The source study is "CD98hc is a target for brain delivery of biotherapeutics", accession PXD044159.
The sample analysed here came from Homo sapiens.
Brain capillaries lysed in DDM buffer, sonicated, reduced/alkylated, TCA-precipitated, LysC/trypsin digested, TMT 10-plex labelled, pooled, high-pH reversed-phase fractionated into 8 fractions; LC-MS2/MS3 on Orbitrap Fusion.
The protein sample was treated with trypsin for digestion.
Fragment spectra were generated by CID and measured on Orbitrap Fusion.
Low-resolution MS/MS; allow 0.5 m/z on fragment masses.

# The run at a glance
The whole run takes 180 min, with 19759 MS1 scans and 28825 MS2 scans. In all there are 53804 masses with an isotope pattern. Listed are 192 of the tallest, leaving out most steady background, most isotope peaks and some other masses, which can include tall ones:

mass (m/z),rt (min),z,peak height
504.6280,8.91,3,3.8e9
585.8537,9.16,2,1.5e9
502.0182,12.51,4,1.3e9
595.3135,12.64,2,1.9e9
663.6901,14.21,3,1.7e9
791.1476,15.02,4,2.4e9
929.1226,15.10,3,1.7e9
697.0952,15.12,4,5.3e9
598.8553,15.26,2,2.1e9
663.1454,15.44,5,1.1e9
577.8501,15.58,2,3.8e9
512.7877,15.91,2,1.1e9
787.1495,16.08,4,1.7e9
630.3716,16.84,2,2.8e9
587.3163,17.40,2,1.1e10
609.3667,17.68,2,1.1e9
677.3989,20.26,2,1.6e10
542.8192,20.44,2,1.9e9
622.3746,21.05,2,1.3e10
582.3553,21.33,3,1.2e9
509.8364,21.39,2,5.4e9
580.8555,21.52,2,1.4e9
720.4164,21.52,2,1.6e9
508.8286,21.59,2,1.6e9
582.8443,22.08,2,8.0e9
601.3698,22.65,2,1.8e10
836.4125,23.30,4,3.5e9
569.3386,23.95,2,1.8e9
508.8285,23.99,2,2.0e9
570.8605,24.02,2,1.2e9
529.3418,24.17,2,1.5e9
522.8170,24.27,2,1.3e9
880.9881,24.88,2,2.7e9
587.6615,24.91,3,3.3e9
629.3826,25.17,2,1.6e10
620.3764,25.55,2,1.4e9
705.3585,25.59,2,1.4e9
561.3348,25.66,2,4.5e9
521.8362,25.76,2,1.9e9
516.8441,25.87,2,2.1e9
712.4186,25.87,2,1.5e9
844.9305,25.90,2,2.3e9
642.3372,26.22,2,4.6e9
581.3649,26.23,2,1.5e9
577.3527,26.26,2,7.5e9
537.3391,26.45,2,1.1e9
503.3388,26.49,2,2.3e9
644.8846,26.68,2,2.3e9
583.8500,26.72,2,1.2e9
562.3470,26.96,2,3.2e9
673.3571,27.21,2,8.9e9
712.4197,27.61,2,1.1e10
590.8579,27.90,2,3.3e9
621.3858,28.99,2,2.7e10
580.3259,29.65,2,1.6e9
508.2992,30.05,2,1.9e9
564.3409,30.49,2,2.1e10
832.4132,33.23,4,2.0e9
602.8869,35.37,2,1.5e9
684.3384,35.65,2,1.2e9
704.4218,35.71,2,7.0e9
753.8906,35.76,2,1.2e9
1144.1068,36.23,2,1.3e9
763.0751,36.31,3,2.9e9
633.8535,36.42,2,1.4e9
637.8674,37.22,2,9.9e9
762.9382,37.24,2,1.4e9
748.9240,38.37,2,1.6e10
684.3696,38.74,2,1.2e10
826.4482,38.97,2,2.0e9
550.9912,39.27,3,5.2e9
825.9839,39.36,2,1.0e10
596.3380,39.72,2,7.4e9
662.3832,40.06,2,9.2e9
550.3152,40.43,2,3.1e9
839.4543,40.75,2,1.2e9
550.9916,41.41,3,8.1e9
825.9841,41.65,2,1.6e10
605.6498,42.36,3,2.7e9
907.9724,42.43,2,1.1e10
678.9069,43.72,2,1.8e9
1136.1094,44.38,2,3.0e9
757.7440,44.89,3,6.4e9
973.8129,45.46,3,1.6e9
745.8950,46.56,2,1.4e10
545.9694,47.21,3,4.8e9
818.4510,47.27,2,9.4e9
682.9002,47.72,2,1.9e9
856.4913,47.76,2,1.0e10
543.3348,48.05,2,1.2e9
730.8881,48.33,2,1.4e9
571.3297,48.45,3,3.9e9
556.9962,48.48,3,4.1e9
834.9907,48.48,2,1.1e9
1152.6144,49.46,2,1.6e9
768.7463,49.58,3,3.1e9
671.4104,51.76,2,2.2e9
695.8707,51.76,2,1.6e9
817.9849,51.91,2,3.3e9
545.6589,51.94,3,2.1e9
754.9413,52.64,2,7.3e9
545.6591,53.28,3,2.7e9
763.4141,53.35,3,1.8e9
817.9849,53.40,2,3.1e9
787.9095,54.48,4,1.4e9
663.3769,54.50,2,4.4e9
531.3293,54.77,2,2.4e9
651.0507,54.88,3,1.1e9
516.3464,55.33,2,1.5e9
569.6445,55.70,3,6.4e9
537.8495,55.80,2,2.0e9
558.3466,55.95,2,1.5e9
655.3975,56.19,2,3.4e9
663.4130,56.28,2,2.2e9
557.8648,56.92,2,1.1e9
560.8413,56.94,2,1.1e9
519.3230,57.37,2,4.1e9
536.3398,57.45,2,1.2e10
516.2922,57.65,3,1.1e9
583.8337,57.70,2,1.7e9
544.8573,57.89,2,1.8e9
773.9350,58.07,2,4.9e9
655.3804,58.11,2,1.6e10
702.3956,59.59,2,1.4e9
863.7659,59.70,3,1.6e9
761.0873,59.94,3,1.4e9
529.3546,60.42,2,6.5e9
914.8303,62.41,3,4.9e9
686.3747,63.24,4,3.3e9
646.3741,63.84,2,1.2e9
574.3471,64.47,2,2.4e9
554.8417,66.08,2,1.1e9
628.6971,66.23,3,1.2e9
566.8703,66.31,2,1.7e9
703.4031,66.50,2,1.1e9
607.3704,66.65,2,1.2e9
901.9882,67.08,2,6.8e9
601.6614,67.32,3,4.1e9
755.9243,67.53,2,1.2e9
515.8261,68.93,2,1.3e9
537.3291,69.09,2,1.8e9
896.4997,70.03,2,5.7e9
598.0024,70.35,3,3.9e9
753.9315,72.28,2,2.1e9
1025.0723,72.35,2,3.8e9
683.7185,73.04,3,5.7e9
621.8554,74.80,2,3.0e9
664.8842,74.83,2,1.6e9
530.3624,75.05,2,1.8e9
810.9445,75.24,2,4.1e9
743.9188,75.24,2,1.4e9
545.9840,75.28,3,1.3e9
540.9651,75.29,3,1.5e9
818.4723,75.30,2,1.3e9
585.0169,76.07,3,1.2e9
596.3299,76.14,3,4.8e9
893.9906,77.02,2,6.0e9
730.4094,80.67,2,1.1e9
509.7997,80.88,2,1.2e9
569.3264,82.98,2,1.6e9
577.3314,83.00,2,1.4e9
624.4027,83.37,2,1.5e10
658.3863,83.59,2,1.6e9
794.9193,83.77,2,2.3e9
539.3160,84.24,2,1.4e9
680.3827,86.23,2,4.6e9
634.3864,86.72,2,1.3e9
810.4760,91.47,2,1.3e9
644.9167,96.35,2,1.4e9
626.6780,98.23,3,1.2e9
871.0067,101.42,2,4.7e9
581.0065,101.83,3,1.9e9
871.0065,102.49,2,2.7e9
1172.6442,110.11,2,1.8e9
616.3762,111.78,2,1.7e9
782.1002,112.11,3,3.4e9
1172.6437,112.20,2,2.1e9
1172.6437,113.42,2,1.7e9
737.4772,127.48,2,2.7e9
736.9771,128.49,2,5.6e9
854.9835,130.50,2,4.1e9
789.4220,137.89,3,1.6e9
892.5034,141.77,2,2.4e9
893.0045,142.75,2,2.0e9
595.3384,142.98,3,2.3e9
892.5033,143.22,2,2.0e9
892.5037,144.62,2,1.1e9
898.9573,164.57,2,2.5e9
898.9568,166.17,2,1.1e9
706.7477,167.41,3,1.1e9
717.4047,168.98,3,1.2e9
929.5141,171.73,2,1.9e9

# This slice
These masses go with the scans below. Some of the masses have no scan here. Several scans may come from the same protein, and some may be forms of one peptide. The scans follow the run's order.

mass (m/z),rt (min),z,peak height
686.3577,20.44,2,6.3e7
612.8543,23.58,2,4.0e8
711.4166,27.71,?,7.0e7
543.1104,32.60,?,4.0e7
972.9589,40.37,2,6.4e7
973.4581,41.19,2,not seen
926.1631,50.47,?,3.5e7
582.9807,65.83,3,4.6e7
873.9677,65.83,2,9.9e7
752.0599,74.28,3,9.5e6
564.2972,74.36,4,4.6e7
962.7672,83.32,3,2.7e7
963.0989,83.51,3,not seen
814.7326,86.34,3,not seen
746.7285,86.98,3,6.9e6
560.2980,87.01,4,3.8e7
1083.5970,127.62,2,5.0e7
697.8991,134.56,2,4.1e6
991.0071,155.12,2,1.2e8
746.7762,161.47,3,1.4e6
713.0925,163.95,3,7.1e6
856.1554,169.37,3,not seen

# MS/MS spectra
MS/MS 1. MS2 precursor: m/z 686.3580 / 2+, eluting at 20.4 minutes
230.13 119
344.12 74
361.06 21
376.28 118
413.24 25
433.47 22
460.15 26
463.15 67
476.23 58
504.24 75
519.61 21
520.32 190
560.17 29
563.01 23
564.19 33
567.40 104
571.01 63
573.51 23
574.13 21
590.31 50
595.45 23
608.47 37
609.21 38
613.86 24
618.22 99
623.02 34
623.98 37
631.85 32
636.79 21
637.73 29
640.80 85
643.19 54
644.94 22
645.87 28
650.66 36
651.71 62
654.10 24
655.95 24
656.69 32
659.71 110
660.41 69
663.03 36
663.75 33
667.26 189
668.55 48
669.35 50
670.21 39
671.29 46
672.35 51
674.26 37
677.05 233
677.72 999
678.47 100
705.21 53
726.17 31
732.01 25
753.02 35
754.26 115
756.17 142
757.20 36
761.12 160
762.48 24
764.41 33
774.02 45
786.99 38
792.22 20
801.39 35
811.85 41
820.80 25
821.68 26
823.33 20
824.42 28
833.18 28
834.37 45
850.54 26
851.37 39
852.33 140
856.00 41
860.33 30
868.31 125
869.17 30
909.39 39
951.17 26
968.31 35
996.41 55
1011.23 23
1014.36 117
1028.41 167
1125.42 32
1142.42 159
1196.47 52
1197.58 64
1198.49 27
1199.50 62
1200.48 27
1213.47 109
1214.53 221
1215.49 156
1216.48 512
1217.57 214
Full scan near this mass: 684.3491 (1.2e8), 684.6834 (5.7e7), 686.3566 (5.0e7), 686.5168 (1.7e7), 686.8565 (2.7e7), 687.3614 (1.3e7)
Possible sequences:
1) (tmt)-NC(cam)NSFGSK(tmt): 0.99
Annotation:
m/z 677.72: parent-H2O²⁺
m/z 520.32: y3
m/z 667.26: y4
m/z 1028.41: y7
m/z 852.33: b5
m/z 868.31: y6
m/z 376.28: y1
m/z 754.26: y5
m/z 618.22: b3
m/z 504.24: b2
m/z 344.12: b1
m/z 463.15: y2
m/z 476.23: a2
m/z 996.41: b7
m/z 705.21: b4
m/z 590.31: a3
m/z 834.37: b5-H2O
m/z 851.37: y6-NH3
m/z 909.39: b6
m/z 869.17: y6+i

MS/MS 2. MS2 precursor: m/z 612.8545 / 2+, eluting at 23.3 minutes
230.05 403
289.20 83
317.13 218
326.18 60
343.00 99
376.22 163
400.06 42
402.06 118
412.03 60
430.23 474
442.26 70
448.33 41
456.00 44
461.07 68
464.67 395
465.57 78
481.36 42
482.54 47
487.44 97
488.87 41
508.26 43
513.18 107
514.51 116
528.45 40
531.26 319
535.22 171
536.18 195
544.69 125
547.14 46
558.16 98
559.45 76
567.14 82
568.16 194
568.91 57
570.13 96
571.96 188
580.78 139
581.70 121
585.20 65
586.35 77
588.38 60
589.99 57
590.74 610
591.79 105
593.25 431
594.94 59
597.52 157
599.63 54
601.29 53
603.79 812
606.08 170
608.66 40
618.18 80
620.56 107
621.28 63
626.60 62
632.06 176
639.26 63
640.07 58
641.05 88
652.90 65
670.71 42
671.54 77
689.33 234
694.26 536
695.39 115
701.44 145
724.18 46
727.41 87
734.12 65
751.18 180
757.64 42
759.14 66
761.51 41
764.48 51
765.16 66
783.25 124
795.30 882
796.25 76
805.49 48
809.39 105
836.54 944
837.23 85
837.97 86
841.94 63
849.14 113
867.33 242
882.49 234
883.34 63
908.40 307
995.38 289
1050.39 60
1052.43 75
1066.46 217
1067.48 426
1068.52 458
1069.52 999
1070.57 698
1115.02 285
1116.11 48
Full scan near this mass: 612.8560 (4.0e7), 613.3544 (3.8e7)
Possible sequences:
1) (tmt)-SITTGC(cam)K(tmt): 0.99
Annotation:
m/z 795.30: y5
m/z 603.79: parent-H2O²⁺
m/z 694.26: y4
m/z 430.23: b2
m/z 593.25: y3
m/z 531.26: b3
m/z 908.40: y6
m/z 689.33: b5
m/z 317.13: b1
m/z 536.18: y2
m/z 376.22: y1
m/z 695.39: y4+i
m/z 513.18: b3-H2O
m/z 289.20: a1
m/z 796.25: y5+i

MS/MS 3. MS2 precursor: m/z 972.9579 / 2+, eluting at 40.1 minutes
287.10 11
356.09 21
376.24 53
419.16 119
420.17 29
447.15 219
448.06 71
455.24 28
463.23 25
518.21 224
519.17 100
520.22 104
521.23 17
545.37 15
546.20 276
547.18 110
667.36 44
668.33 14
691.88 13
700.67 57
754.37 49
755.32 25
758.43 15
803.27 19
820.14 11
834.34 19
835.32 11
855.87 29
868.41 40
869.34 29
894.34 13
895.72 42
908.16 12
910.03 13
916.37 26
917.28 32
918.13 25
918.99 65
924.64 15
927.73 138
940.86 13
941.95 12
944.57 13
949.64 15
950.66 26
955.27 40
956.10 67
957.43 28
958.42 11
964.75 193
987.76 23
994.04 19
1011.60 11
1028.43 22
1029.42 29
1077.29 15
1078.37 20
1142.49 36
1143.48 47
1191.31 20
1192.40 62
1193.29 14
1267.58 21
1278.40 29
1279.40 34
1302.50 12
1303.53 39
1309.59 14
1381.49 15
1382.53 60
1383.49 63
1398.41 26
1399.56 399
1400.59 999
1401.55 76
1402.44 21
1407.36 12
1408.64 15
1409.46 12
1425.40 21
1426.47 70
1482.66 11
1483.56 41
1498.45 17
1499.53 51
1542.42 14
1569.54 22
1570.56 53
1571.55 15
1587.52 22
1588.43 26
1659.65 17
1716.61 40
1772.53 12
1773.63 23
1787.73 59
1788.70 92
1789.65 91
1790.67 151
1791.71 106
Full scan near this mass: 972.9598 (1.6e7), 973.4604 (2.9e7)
Compared with scan 1, the neutral mass is about 573.20 Da heavier. Recurring here: scan 1's y1, y2, y3, y4, y5, y6 and y7. Moved by the same mass: scan 1's b1 to 917.28 (b6 here), b4 to 1278.40 (b9 here), b5 to 1425.40 (b10 here), b7 to 1569.54 (b12 here).
Possible sequences:
1) (tmt)-GC(cam)VPC(cam)NC(cam)NSFGSK(tmt): 0.99
Annotation:
m/z 1399.56: y10
m/z 546.20: b3
m/z 518.21: a3
m/z 447.15: b2
m/z 964.75: parent-NH3²⁺
m/z 419.16: a2
m/z 547.18: b3+i
m/z 520.22: y3
m/z 448.06: b2+i
m/z 1383.49: y10-NH3+i
m/z 1382.53: y10-NH3
m/z 376.24: y1
m/z 754.37: y5
m/z 667.36: y4
m/z 868.41: y6
m/z 1142.49: y8
m/z 917.28: b6
m/z 1278.40: b9
m/z 869.34: y6+i
m/z 755.32: y5+i
m/z 463.23: y2
m/z 1569.54: b12
m/z 1028.43: y7
m/z 1425.40: b10
m/z 521.23: y3+i
m/z 668.33: y4+i

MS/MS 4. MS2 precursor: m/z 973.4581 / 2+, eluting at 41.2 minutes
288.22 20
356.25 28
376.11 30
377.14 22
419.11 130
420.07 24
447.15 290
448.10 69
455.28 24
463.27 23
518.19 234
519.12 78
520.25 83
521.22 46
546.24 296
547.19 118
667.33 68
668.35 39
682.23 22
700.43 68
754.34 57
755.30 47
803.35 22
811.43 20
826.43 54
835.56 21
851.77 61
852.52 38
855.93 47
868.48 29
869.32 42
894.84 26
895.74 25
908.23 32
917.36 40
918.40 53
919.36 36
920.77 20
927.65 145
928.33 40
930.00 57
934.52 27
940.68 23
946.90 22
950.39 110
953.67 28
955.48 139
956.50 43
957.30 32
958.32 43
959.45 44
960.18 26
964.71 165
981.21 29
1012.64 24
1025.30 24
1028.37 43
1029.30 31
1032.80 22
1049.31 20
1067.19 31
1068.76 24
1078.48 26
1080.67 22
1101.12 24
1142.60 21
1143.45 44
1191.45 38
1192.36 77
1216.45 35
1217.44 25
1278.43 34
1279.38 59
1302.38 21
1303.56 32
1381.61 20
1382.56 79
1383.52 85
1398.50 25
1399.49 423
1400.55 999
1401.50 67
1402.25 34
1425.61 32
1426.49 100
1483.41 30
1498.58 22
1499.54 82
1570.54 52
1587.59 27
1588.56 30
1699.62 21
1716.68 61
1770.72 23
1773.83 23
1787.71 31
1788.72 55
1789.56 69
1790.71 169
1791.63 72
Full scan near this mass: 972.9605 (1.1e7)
Relative to scan 3, the neutral mass is about 1.00 Da heavier. Shared peaks include scan 3's b3, y1, y2, y3, y4, y5, y6 and y7.
Possible sequences:
1) (tmt)-GC(cam)VPC(cam)N(deam)C(cam)NSFGSK(tmt): 0.65
2) (tmt)-GC(cam)VPC(cam)NC(cam)N(deam)SFGSK(tmt): 0.25
Annotation (first sequence):
m/z 1400.55: y10
m/z 546.24: b3
m/z 447.15: b2
m/z 518.19: a3
m/z 964.71: parent-H2O²⁺
m/z 419.11: a2
m/z 547.19: b3+i
m/z 1426.49: b10
m/z 1383.52: y10-NH3
m/z 520.25: y3
m/z 1499.54: y11
m/z 1382.56: y10-H2O
m/z 1192.36: b8
m/z 448.10: b2+i
m/z 667.33: y4
m/z 1401.50: y10+i
m/z 1279.38: b9
m/z 754.34: y5
m/z 918.40: b6
m/z 1570.54: b12
m/z 1143.45: y8
m/z 1028.37: y7
m/z 668.35: y4+i
m/z 919.36: b6+i
m/z 1303.56: y9
m/z 1029.30: y7+i
m/z 376.11: y1
m/z 868.48: y6
m/z 1078.48: b7
m/z 1398.50: a10
m/z 463.27: y2
m/z 803.35: b5

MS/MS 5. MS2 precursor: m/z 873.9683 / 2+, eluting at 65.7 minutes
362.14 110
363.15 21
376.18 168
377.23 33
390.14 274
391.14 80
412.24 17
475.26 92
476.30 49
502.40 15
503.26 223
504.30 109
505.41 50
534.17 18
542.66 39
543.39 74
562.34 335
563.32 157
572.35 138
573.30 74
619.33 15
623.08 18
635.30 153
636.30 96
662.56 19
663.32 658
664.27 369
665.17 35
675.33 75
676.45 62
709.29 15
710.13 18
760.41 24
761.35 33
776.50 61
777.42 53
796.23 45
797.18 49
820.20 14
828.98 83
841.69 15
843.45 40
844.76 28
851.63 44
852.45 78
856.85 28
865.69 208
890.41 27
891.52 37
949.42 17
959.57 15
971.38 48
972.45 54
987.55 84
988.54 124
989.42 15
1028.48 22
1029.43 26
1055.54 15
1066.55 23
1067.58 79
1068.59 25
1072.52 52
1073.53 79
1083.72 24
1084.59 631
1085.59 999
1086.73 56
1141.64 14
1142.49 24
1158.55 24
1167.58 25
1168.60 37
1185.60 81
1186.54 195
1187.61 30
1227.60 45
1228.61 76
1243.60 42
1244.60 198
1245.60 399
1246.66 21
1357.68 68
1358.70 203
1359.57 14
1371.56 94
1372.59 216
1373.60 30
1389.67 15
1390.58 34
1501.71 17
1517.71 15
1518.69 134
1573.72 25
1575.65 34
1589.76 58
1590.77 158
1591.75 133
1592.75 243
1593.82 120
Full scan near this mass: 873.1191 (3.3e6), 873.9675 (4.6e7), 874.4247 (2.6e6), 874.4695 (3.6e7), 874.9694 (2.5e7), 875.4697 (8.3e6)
Possible sequences:
1) (tmt)-C(cam)IC(cam)PPNTIGEK(tmt): 0.99
Annotation:
m/z 663.32: b3
m/z 1084.59: y8
m/z 664.27: b3+i
m/z 562.34: y3
m/z 390.14: b1
m/z 503.26: b2
m/z 865.69: parent-NH3²⁺
m/z 1244.60: y9
m/z 376.18: y1
m/z 563.32: y3+i
m/z 635.30: a3
m/z 362.14: a1
m/z 1371.56: b10
m/z 475.26: a2
m/z 987.55: y7
m/z 1185.60: b8
m/z 391.14: b1+i
m/z 1067.58: y8-NH3
m/z 675.33: y4
m/z 1357.68: y10
m/z 776.50: y5
m/z 1072.52: b7
m/z 971.38: b6
m/z 1227.60: y9-NH3
m/z 1168.60: b8-NH3
m/z 377.23: y1+i
m/z 890.41: y6
m/z 1068.59: y8-NH3+i
m/z 1167.58: b8-H2O
m/z 760.41: b4
m/z 1066.55: y8-H2O

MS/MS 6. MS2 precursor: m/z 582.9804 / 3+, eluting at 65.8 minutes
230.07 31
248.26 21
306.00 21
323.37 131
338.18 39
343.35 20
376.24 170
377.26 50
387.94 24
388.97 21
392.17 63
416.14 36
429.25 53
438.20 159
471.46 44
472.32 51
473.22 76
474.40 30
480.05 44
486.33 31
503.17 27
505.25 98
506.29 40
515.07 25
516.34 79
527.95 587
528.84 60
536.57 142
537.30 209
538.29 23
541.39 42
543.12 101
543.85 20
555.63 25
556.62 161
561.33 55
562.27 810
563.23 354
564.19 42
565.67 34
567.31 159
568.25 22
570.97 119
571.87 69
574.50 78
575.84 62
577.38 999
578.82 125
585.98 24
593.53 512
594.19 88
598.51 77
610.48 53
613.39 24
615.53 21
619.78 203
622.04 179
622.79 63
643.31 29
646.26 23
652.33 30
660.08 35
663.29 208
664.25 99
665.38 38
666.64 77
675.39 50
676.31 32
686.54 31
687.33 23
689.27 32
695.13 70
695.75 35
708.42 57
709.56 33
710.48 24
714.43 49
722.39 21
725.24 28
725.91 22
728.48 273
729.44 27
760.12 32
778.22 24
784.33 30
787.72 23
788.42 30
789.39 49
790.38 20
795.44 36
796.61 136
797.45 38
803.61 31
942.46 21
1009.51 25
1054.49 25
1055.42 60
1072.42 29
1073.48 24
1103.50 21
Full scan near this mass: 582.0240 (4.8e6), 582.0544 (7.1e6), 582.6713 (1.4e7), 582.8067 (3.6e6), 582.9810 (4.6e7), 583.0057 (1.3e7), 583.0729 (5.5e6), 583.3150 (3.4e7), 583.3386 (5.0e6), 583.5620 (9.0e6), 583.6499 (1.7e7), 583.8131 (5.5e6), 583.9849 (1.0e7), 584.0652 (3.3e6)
The same neutral mass as scan 5, in a different charge state and at about the same time. Shared peaks include that scan's b2, b3, b7, y1, y3 and y4.
Possible sequences:
1) (tmt)-C(cam)IC(cam)PPNTIGEK(tmt): 0.99
Annotation:
m/z 577.38: parent-H2O³⁺
m/z 562.27: y3
m/z 527.95: b7-H2O²⁺
m/z 593.53: b8²⁺
m/z 563.23: y3+i
m/z 663.29: b3
m/z 622.04: b9²⁺
m/z 376.24: y1
m/z 536.57: b7²⁺
m/z 543.12: y8²⁺
m/z 664.25: b3+i
m/z 505.25: y2
m/z 675.39: y4
m/z 377.26: y1+i
m/z 506.29: y2+i
m/z 1072.42: b7
m/z 503.17: b2
m/z 1073.48: b7+i

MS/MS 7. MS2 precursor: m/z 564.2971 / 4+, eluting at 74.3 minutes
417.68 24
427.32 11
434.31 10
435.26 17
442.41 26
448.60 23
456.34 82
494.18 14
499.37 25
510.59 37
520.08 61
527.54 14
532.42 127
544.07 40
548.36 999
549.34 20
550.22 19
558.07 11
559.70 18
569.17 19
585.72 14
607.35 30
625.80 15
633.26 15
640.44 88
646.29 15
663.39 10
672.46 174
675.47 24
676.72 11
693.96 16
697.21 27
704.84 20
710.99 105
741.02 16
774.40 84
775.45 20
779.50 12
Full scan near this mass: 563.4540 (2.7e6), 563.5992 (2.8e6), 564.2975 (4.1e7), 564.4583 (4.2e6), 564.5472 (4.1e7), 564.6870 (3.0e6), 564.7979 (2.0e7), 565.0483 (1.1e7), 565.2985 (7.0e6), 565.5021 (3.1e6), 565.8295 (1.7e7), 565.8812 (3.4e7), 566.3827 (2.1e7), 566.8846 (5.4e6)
Possible sequences:
1) (tmt)-GIVFQHPEIVAHM(ox)DLM(ox)R: 0.99
Annotation:
m/z 672.46: y11²⁺
m/z 710.99: b11²⁺
m/z 774.40: b5
m/z 456.34: b6²⁺
m/z 697.21: y5
m/z 499.37: b3
m/z 417.68: y6²⁺
m/z 675.47: b10²⁺
m/z 775.45: b5+i

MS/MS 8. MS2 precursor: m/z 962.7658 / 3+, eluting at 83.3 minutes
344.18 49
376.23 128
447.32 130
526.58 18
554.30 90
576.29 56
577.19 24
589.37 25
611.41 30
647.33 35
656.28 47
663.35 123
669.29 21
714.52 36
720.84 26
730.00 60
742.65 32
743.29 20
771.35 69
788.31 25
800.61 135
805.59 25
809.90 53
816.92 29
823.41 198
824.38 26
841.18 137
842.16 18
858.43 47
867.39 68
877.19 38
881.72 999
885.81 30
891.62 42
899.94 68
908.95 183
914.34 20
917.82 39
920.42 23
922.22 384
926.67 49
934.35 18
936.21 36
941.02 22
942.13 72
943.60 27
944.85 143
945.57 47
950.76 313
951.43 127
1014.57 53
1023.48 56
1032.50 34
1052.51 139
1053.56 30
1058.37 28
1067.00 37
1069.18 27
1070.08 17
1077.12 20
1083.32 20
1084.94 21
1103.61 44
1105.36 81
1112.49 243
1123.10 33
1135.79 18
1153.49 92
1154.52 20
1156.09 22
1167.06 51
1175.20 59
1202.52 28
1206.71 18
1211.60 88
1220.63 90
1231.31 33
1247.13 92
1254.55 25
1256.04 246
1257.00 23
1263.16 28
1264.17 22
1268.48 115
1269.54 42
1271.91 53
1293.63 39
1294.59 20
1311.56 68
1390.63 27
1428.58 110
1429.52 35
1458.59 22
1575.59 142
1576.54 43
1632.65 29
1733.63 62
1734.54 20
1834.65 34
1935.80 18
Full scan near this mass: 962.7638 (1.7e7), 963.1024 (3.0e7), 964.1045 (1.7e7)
Possible sequences:
1) (tmt)-NPLGC(cam)SSC(cam)YC(cam)FGTTTQC(cam)SEAK(tmt): 0.99
Annotation:
m/z 1256.04: b20²⁺
m/z 1112.49: b17²⁺
m/z 823.41: y5
m/z 908.95: b14-H2O²⁺
m/z 1575.59: b11
m/z 1052.51: y7
m/z 447.32: y2
m/z 376.23: y1
m/z 951.43: y6
m/z 663.35: y4
m/z 1268.48: b9
m/z 1428.58: b10
m/z 1153.49: y8
m/z 1247.13: b20-H2O²⁺
m/z 1220.63: b19²⁺
m/z 554.30: b3
m/z 1211.60: b19-H2O²⁺
m/z 1105.36: b8
m/z 771.35: b5
m/z 867.39: b13²⁺
m/z 1311.56: y10
m/z 1733.63: b13
m/z 730.00: y11²⁺
m/z 576.29: y3
m/z 1023.48: b16-H2O²⁺
m/z 1271.91: y20²⁺
m/z 809.90: y12²⁺
m/z 1167.06: y18²⁺
m/z 344.18: b1
m/z 945.57: b7
m/z 858.43: b6
m/z 656.28: y10²⁺
m/z 1576.54: b11+i
m/z 1269.54: b9+i
m/z 917.82: b14²⁺
m/z 1293.63: y10-H2O
m/z 647.33: y10-H2O²⁺
m/z 1429.52: b10+i
m/z 1032.50: b16²⁺
m/z 1834.65: b14
m/z 611.41: b4
m/z 1053.56: y7+i
m/z 1632.65: b12
m/z 816.92: b12²⁺
m/z 1058.37: y16²⁺
m/z 824.38: y5+i
m/z 788.31: b11²⁺
m/z 1254.55: y9
m/z 577.19: y3+i
m/z 1156.09: b18²⁺
m/z 1458.59: y11
m/z 1154.52: y8+i
m/z 1734.54: b13+i
m/z 1935.80: b15

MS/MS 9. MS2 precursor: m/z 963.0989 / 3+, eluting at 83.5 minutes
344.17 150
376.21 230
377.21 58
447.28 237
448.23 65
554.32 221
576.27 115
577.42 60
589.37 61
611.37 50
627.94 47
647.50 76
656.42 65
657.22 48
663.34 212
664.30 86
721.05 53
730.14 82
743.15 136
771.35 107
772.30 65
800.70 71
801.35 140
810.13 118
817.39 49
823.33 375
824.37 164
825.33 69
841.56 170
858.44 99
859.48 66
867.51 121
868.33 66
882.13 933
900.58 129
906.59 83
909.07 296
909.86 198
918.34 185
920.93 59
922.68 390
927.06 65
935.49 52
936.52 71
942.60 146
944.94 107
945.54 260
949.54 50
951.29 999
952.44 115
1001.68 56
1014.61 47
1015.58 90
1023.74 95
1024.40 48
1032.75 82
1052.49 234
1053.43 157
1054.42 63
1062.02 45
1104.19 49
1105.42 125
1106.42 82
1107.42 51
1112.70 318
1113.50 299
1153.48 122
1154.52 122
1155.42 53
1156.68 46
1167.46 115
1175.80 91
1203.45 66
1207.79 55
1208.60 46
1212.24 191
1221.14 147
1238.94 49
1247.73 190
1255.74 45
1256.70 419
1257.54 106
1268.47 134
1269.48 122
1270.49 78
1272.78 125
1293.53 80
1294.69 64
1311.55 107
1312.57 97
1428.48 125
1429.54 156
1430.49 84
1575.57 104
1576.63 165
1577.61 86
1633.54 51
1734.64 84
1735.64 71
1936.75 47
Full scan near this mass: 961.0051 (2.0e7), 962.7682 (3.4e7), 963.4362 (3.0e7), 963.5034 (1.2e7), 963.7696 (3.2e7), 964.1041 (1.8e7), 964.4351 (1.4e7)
Possible sequences:
1) (tmt)-NPLGC(cam)SSC(cam)YC(cam)FGTTTQ(deam)C(cam)SEAK(tmt): 0.40
Annotation:
m/z 1256.70: b20²⁺
m/z 823.33: y5
m/z 1112.70: b17²⁺
m/z 909.07: b14-H2O²⁺
m/z 945.54: b7
m/z 447.28: y2
m/z 376.21: y1
m/z 554.32: b3
m/z 663.34: y4
m/z 918.34: b14²⁺
m/z 824.37: y5+i
m/z 1053.43: y7
m/z 344.17: b1
m/z 1221.14: b19²⁺
m/z 801.35: y12-H2O²⁺
m/z 1268.47: b9
m/z 1105.42: b8
m/z 1272.78: y20²⁺
m/z 1428.48: b10
m/z 1154.52: y8
m/z 1269.48: b9+i
m/z 867.51: b13²⁺
m/z 810.13: y12²⁺
m/z 1167.46: y18²⁺
m/z 576.27: y3
m/z 952.44: y6
m/z 771.35: b5
m/z 1575.57: b11
m/z 858.44: b6
m/z 1015.58: y15²⁺
m/z 664.30: y4+i
m/z 730.14: y11²⁺
m/z 1106.42: b8+i
m/z 859.48: b6+i
m/z 448.23: y2+i
m/z 772.30: b5+i
m/z 1054.42: y7+i
m/z 377.21: y1+i
m/z 1155.42: y8+i
m/z 935.49: y6-NH3
m/z 611.37: b4
m/z 1156.68: b18²⁺

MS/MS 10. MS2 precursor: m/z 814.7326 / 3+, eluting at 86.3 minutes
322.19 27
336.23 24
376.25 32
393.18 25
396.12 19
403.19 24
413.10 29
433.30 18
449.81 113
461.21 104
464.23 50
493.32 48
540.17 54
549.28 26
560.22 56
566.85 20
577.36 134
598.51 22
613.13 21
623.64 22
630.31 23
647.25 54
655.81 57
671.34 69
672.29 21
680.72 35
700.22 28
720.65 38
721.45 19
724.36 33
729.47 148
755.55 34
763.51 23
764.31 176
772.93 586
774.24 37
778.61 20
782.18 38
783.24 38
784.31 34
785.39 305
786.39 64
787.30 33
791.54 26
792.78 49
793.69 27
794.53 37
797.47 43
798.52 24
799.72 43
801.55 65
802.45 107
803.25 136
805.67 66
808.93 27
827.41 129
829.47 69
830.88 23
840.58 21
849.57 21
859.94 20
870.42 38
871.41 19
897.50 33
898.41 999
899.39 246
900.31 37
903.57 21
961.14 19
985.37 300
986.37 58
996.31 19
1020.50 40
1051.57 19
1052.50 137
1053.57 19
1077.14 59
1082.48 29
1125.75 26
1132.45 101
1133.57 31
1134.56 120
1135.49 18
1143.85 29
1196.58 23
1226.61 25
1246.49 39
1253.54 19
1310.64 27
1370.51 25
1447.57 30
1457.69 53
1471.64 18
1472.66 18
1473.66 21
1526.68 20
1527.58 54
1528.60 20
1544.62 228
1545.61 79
Possible sequences:
1) (tmt)-AC(cam)PLNIPSNNFSPTC(cam)HLDR: 0.99
Annotation:
m/z 898.41: y7 or b6
m/z 772.93: y13²⁺ or b12²⁺
m/z 785.39: b5
m/z 985.37: y8
m/z 1544.62: y13
m/z 729.47: b11²⁺
m/z 1134.56: b18²⁺
m/z 449.81: y7²⁺ or b6²⁺
m/z 461.21: b2
m/z 1132.45: y9
m/z 1545.61: y13+i
m/z 671.34: b4
m/z 829.47: y14²⁺
m/z 786.39: b5+i
m/z 1077.14: b17²⁺
m/z 986.37: y8+i
m/z 1457.69: b11
m/z 1020.50: b16²⁺
m/z 1246.49: y10
m/z 680.72: y11²⁺
m/z 724.36: y12²⁺
m/z 1133.57: y9+i
m/z 1447.57: y12
m/z 1082.48: b8
m/z 700.22: y5
m/z 1310.64: b10
m/z 403.19: y3
m/z 1196.58: b9
m/z 672.29: b4+i
m/z 566.85: y9²⁺

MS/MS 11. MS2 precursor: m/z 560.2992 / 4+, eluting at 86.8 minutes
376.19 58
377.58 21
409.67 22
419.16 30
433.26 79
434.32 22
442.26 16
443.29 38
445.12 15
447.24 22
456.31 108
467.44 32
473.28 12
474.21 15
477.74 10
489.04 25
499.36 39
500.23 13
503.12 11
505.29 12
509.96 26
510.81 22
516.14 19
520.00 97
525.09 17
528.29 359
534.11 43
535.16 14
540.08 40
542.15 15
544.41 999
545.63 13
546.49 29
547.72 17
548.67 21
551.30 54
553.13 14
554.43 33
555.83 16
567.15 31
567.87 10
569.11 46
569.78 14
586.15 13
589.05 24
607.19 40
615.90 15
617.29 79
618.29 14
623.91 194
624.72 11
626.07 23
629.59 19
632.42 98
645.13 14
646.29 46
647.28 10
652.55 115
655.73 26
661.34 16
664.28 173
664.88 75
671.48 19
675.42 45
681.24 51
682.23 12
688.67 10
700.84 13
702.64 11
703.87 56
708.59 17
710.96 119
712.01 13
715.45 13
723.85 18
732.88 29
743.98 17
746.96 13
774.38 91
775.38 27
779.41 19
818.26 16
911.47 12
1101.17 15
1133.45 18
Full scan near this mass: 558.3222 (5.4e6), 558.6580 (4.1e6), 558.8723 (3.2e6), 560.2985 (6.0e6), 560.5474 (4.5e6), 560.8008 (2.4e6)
Compared with scan 7, this peptide measures about 15.99 Da lighter. Recurring here: that scan's b3, b5, b6²⁺, b10²⁺ and b11²⁺. Shifted by that mass, divided by the ion's charge: scan 7's y5 to 681.24, y6²⁺ to 409.67, y11²⁺ to 664.28.
Possible sequences:
1) (tmt)-GIVFQHPEIVAHM(ox)DLMR: 0.98
Annotation:
m/z 664.28: y11²⁺
m/z 710.96: b11²⁺
m/z 456.31: b6²⁺
m/z 520.00: b12³⁺
m/z 774.38: b5
m/z 551.30: y9²⁺
m/z 681.24: y5
m/z 646.29: b4
m/z 675.42: b10²⁺
m/z 534.11: y4
m/z 499.36: b3
m/z 419.16: y3
m/z 732.88: y12²⁺
m/z 775.38: b5+i
m/z 409.67: y6²⁺
m/z 535.16: y4+i
m/z 500.23: b3+i
m/z 682.23: y5+i
m/z 647.28: b4+i

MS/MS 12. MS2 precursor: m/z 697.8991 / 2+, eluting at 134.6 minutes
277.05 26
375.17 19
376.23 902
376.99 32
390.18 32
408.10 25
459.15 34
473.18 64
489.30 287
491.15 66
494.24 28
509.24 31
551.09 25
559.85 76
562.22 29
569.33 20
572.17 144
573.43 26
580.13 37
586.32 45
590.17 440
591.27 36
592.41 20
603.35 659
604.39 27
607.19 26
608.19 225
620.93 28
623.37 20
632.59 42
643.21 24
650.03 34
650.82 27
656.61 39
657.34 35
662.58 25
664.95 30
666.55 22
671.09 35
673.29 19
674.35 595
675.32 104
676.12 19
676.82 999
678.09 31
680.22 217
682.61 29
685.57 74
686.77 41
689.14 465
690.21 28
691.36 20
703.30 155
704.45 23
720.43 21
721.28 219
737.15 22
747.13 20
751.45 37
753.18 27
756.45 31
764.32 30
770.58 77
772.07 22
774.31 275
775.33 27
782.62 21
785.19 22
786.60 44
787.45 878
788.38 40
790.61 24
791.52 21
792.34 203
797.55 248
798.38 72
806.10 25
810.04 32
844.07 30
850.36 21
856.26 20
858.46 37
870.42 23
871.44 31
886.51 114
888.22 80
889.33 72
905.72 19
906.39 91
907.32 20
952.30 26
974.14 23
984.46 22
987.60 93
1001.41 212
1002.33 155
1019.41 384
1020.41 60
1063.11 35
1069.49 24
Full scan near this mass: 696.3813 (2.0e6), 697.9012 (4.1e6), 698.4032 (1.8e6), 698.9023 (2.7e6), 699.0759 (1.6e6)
Possible sequences:
1) EFMTVLANLK(tmt): 0.99
Annotation:
m/z 376.23: y1
m/z 787.45: y5
m/z 603.35: y3
m/z 674.35: y4
m/z 689.14: parent-H2O²⁺
m/z 590.17: b5-H2O
m/z 1019.41: b9
m/z 489.30: y2
m/z 774.31: b7-H2O
m/z 608.19: b5
m/z 721.28: b6
m/z 1001.41: b9-H2O
m/z 792.34: b7
m/z 703.30: b6-H2O
m/z 1002.33: b9-H2O+i
m/z 886.51: y6
m/z 675.32: y4+i
m/z 987.60: y7
m/z 906.39: b8
m/z 491.15: b4-H2O
m/z 1020.41: b9+i
m/z 586.32: y3-NH3
m/z 788.38: y5+i
m/z 591.27: b5-H2O+i
m/z 657.34: y4-NH3
m/z 390.18: b3-H2O
m/z 509.24: b4
m/z 604.39: y3+i
m/z 775.33: b7-H2O+i
m/z 277.05: b2
m/z 408.10: b3
m/z 704.45: b6-H2O+i
m/z 907.32: b8+i

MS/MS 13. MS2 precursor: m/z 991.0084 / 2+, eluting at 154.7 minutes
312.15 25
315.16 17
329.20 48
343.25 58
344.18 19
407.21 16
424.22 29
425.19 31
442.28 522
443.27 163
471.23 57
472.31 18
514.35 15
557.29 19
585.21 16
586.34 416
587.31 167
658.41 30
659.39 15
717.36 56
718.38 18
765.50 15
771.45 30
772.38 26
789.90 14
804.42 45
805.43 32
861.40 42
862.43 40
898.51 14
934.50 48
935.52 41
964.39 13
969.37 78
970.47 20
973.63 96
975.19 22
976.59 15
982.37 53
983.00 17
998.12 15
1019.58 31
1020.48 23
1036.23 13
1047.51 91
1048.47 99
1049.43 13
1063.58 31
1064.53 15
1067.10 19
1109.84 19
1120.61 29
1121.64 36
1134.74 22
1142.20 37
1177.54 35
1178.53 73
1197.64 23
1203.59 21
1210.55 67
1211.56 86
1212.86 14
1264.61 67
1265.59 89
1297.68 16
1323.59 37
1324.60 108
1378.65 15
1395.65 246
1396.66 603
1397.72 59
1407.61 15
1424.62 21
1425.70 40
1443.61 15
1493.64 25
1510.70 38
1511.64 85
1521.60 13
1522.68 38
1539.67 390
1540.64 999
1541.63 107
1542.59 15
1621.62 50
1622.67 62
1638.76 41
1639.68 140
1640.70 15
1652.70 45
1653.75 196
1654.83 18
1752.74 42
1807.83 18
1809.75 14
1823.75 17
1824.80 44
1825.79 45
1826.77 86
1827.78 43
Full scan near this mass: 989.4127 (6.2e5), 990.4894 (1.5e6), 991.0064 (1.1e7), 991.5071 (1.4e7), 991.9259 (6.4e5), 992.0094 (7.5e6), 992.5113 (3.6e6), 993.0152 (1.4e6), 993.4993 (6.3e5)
Possible sequences:
1) (tmt)-IQDMSGWYLTDLPGR: 0.99
Annotation:
m/z 1396.66: a10
m/z 442.28: y4
m/z 586.34: b3
m/z 1539.67: b11
m/z 1395.65: y12
m/z 587.31: b3+i
m/z 1047.51: b7
m/z 1511.64: a11
m/z 1210.55: b8
m/z 1264.61: y11
m/z 1622.67: y14-NH3+i
m/z 343.25: b1
m/z 471.23: b2
m/z 717.36: b4
m/z 1621.62: y14-NH3
m/z 934.50: y8
m/z 329.20: y3
m/z 1652.70: b12
m/z 804.42: b5
m/z 861.40: b6
m/z 1638.76: y14
m/z 1510.70: y13
m/z 1522.68: b11-NH3
m/z 1323.59: b9
m/z 1177.54: y10
m/z 425.19: y4-NH3
m/z 1019.58: a7
m/z 771.45: y7
m/z 658.41: y6
m/z 424.22: y4-H2O
m/z 1120.61: y9
m/z 1493.64: y13-NH3
m/z 312.15: y3-NH3
m/z 1424.62: b10
m/z 557.29: y5
m/z 718.38: b4+i
m/z 472.31: b2+i
m/z 659.39: y6+i

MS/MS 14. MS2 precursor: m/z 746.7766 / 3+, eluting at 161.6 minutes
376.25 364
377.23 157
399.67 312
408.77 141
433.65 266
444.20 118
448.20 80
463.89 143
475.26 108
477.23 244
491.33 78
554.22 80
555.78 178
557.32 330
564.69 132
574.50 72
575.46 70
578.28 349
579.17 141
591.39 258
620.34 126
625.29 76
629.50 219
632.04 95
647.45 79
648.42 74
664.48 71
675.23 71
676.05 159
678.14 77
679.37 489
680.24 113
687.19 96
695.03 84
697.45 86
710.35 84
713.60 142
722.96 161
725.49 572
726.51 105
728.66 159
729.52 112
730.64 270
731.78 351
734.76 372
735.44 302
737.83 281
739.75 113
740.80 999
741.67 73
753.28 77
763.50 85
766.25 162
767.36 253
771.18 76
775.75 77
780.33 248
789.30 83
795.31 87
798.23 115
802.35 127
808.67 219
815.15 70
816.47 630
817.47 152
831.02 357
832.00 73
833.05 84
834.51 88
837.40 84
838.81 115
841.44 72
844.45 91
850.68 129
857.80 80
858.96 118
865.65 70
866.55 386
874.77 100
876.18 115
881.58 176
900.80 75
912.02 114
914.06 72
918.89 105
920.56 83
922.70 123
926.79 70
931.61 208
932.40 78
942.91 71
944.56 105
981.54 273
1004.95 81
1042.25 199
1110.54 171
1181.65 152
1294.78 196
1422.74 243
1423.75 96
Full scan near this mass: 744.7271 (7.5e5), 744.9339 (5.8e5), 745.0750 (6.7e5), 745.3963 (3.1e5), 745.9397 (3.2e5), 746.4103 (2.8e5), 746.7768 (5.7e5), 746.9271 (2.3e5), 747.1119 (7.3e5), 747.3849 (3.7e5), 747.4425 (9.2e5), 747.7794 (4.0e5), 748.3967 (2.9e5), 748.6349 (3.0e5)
Possible sequences:
1) (tmt)-TILPLVDEALQHTTTK(tmt): 0.99
Annotation:
m/z 740.80: parent-H2O³⁺
m/z 816.47: y5
m/z 679.37: y4
m/z 866.55: b6
m/z 376.25: y1
m/z 831.02: b13²⁺
m/z 578.28: y3
m/z 557.32: b3
m/z 981.54: b7
m/z 591.39: b9²⁺
m/z 780.33: b12²⁺
m/z 477.23: y2
m/z 1422.74: b11
m/z 629.50: y9²⁺
m/z 1294.78: b10
m/z 555.78: b8²⁺ or y8-H2O²⁺
m/z 881.58: b14²⁺
m/z 1110.54: b8 or y8-H2O
m/z 817.47: y5+i
m/z 1181.65: b9
m/z 579.17: y3+i
m/z 408.77: y5²⁺
m/z 564.69: y8²⁺
m/z 444.20: b2
m/z 680.24: y4+i
m/z 944.56: y6
m/z 1423.75: b11+i
m/z 841.44: y13²⁺

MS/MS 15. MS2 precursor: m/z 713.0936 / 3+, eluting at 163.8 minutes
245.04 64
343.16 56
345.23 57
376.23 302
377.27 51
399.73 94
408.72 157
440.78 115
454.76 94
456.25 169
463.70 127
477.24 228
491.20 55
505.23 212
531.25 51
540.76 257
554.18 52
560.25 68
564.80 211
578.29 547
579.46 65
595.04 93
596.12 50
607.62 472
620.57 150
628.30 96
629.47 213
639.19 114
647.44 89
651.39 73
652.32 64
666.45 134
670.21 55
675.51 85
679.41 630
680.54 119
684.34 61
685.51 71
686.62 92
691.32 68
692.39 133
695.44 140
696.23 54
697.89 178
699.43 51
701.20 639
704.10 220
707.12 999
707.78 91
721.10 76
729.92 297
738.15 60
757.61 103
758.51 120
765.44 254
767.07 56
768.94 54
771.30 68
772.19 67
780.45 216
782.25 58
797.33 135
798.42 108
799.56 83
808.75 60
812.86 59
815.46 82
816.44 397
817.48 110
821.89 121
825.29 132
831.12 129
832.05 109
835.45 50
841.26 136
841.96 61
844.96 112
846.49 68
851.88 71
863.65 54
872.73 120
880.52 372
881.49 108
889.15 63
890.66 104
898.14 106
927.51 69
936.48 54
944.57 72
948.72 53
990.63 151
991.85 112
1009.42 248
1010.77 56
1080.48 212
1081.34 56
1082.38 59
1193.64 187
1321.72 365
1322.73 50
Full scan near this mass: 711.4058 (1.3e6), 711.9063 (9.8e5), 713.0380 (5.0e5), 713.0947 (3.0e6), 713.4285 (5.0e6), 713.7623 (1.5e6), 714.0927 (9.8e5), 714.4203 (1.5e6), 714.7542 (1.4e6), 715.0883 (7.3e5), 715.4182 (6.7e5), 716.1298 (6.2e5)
Compared with scan 14, the neutral mass is about 101.05 Da lighter. Shared peaks include that scan's y3, y4, y5, y5²⁺, y6, y8²⁺, y9²⁺ and y13²⁺. Moved by the same mass: scan 14's b2 to 343.16 (b1 here), b3 to 456.25 (b2 here), b6 to 765.44 (b5 here), b7 to 880.52 (b6 here), b9 to 1080.48 (b8 here).
Possible sequences:
1) (tmt)-ILPLVDEALQHTTTK(tmt): 0.99
Annotation:
m/z 707.12: parent-H2O³⁺
m/z 679.41: y4
m/z 578.29: y3
m/z 816.44: y5
m/z 880.52: b6
m/z 1321.72: b10
m/z 376.23: y1
m/z 729.92: b11²⁺
m/z 540.76: b8²⁺
m/z 765.44: b5
m/z 1009.42: b7
m/z 477.24: y2
m/z 780.45: b12²⁺
m/z 629.47: y9²⁺
m/z 505.23: b7²⁺
m/z 1080.48: b8
m/z 564.80: y8²⁺
m/z 1193.64: b9
m/z 456.25: b2
m/z 408.72: y5²⁺
m/z 841.26: y13²⁺
m/z 666.45: b4
m/z 831.12: b13²⁺
m/z 821.89: b13-H2O²⁺
m/z 680.54: y4+i
m/z 817.48: y5+i
m/z 898.14: y14²⁺
m/z 944.57: y6
m/z 927.51: y6-NH3
m/z 560.25: y3-H2O
m/z 579.46: y3+i
m/z 343.16: b1
m/z 1081.34: b8+i
m/z 377.27: y1+i
m/z 1322.73: b10+i

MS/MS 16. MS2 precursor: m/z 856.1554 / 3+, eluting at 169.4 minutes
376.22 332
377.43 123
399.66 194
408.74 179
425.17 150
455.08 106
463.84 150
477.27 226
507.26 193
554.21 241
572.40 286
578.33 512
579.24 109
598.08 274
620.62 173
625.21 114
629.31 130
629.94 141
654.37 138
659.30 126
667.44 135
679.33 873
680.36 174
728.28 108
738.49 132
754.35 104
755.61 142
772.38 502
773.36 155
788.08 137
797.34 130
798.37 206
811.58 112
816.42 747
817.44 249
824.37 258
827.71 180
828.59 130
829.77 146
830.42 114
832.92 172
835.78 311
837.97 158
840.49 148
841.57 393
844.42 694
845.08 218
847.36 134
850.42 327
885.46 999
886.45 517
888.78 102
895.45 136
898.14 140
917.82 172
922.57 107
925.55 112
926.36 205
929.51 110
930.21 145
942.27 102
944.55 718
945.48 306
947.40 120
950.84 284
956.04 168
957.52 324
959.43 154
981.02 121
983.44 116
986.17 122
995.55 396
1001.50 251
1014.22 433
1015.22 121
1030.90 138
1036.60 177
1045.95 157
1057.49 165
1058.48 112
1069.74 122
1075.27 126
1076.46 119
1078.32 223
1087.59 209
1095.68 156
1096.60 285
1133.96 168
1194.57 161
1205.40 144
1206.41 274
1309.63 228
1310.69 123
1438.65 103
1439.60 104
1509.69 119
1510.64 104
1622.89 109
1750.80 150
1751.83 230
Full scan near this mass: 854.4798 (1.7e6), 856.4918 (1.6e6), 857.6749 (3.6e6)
Relative to scan 14, the neutral mass is about 328.14 Da heavier. Recurring here: that scan's y1, y2, y3, y4, y5, y5²⁺, y9²⁺ and y13²⁺. Shifted by that mass, divided by the ion's charge: scan 14's b2 to 772.38 (b5 here), b3 to 885.46 (b6 here), b7 to 1309.63 (b10 here), b9 to 1509.69 (b12 here), b9²⁺ to 755.61 (b12²⁺ here).
Possible sequences:
1) (tmt)-AEQTILPLVDEALQHTTTK(tmt): 0.99
Annotation:
m/z 885.46: b6
m/z 679.33: y4
m/z 816.42: y5
m/z 944.55: y6 or b15²⁺
m/z 886.45: b6+i
m/z 578.33: y3
m/z 772.38: b5
m/z 841.57: y13²⁺
m/z 376.22: y1
m/z 850.42: parent-H2O³⁺
m/z 598.08: b9²⁺
m/z 817.44: y5+i
m/z 1309.63: b10
m/z 477.27: y2
m/z 798.37: y5-H2O
m/z 408.74: y5²⁺
m/z 1036.60: b17-H2O²⁺
m/z 680.36: y4+i
m/z 1057.49: y7
m/z 1095.68: b8
m/z 773.36: b5+i
m/z 755.61: b12²⁺
m/z 898.14: y14²⁺
m/z 629.31: y9²⁺
m/z 659.30: b4
m/z 1310.69: b10+i
m/z 986.17: b16-H2O²⁺
m/z 1509.69: b12
m/z 1058.48: y7+i
m/z 1622.89: b13
m/z 579.24: y3+i
m/z 1439.60: b11+i
m/z 1510.64: b12+i
m/z 754.35: b5-H2O
m/z 1438.65: b11

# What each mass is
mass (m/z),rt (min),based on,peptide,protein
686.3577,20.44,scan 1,(tmt)-NC(cam)NSFGSK(tmt),LAMA2
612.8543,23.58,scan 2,(tmt)-SITTGC(cam)K(tmt),LAMA2
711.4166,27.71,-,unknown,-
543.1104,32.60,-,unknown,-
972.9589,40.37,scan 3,(tmt)-GC(cam)VPC(cam)NC(cam)NSFGSK(tmt),LAMA2
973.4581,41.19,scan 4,(tmt)-GC(cam)VPC(cam)N(deam)C(cam)NSFGSK(tmt) (site uncertain),LAMA2
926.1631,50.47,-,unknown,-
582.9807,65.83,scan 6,(tmt)-C(cam)IC(cam)PPNTIGEK(tmt),LAMA2
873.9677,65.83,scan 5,(tmt)-C(cam)IC(cam)PPNTIGEK(tmt),LAMA2
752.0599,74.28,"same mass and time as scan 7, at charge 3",(tmt)-GIVFQHPEIVAHM(ox)DLM(ox)R,LAMA2
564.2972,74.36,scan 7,(tmt)-GIVFQHPEIVAHM(ox)DLM(ox)R,LAMA2
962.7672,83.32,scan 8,(tmt)-NPLGC(cam)SSC(cam)YC(cam)FGTTTQC(cam)SEAK(tmt),LAMA2
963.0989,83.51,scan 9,(tmt)-NPLGC(cam)SSC(cam)YC(cam)FGTTTQ(deam)C(cam)SEAK(tmt) (only a guess),"LAMA2, if the peptide is right"
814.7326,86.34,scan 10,(tmt)-AC(cam)PLNIPSNNFSPTC(cam)HLDR,LAMA2
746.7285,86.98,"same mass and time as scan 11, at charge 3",(tmt)-GIVFQHPEIVAHM(ox)DLMR,LAMA2
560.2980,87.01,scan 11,(tmt)-GIVFQHPEIVAHM(ox)DLMR,LAMA2
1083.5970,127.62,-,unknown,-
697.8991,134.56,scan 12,EFMTVLANLK(tmt),LAMA2
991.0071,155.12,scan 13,(tmt)-IQDMSGWYLTDLPGR,LAMA2
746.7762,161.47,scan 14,(tmt)-TILPLVDEALQHTTTK(tmt),LAMA2
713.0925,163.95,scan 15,(tmt)-ILPLVDEALQHTTTK(tmt),LAMA2
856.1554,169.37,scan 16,(tmt)-AEQTILPLVDEALQHTTTK(tmt),LAMA2

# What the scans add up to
- Scans 1, 2, 3, 4, 5, 6, 7, 8, 10, 11, 12, 13, 14, 15 and 16: 12 peptides of Laminin subunit alpha-2 (LAMA2, P24043). These scans cover residues 537-551, 673-682, 808-826, 963-975, 1030-1040, 1052-1058, 1159-1179 and 1190-1225 of its 3122 residues. Scan 9 may belong here too.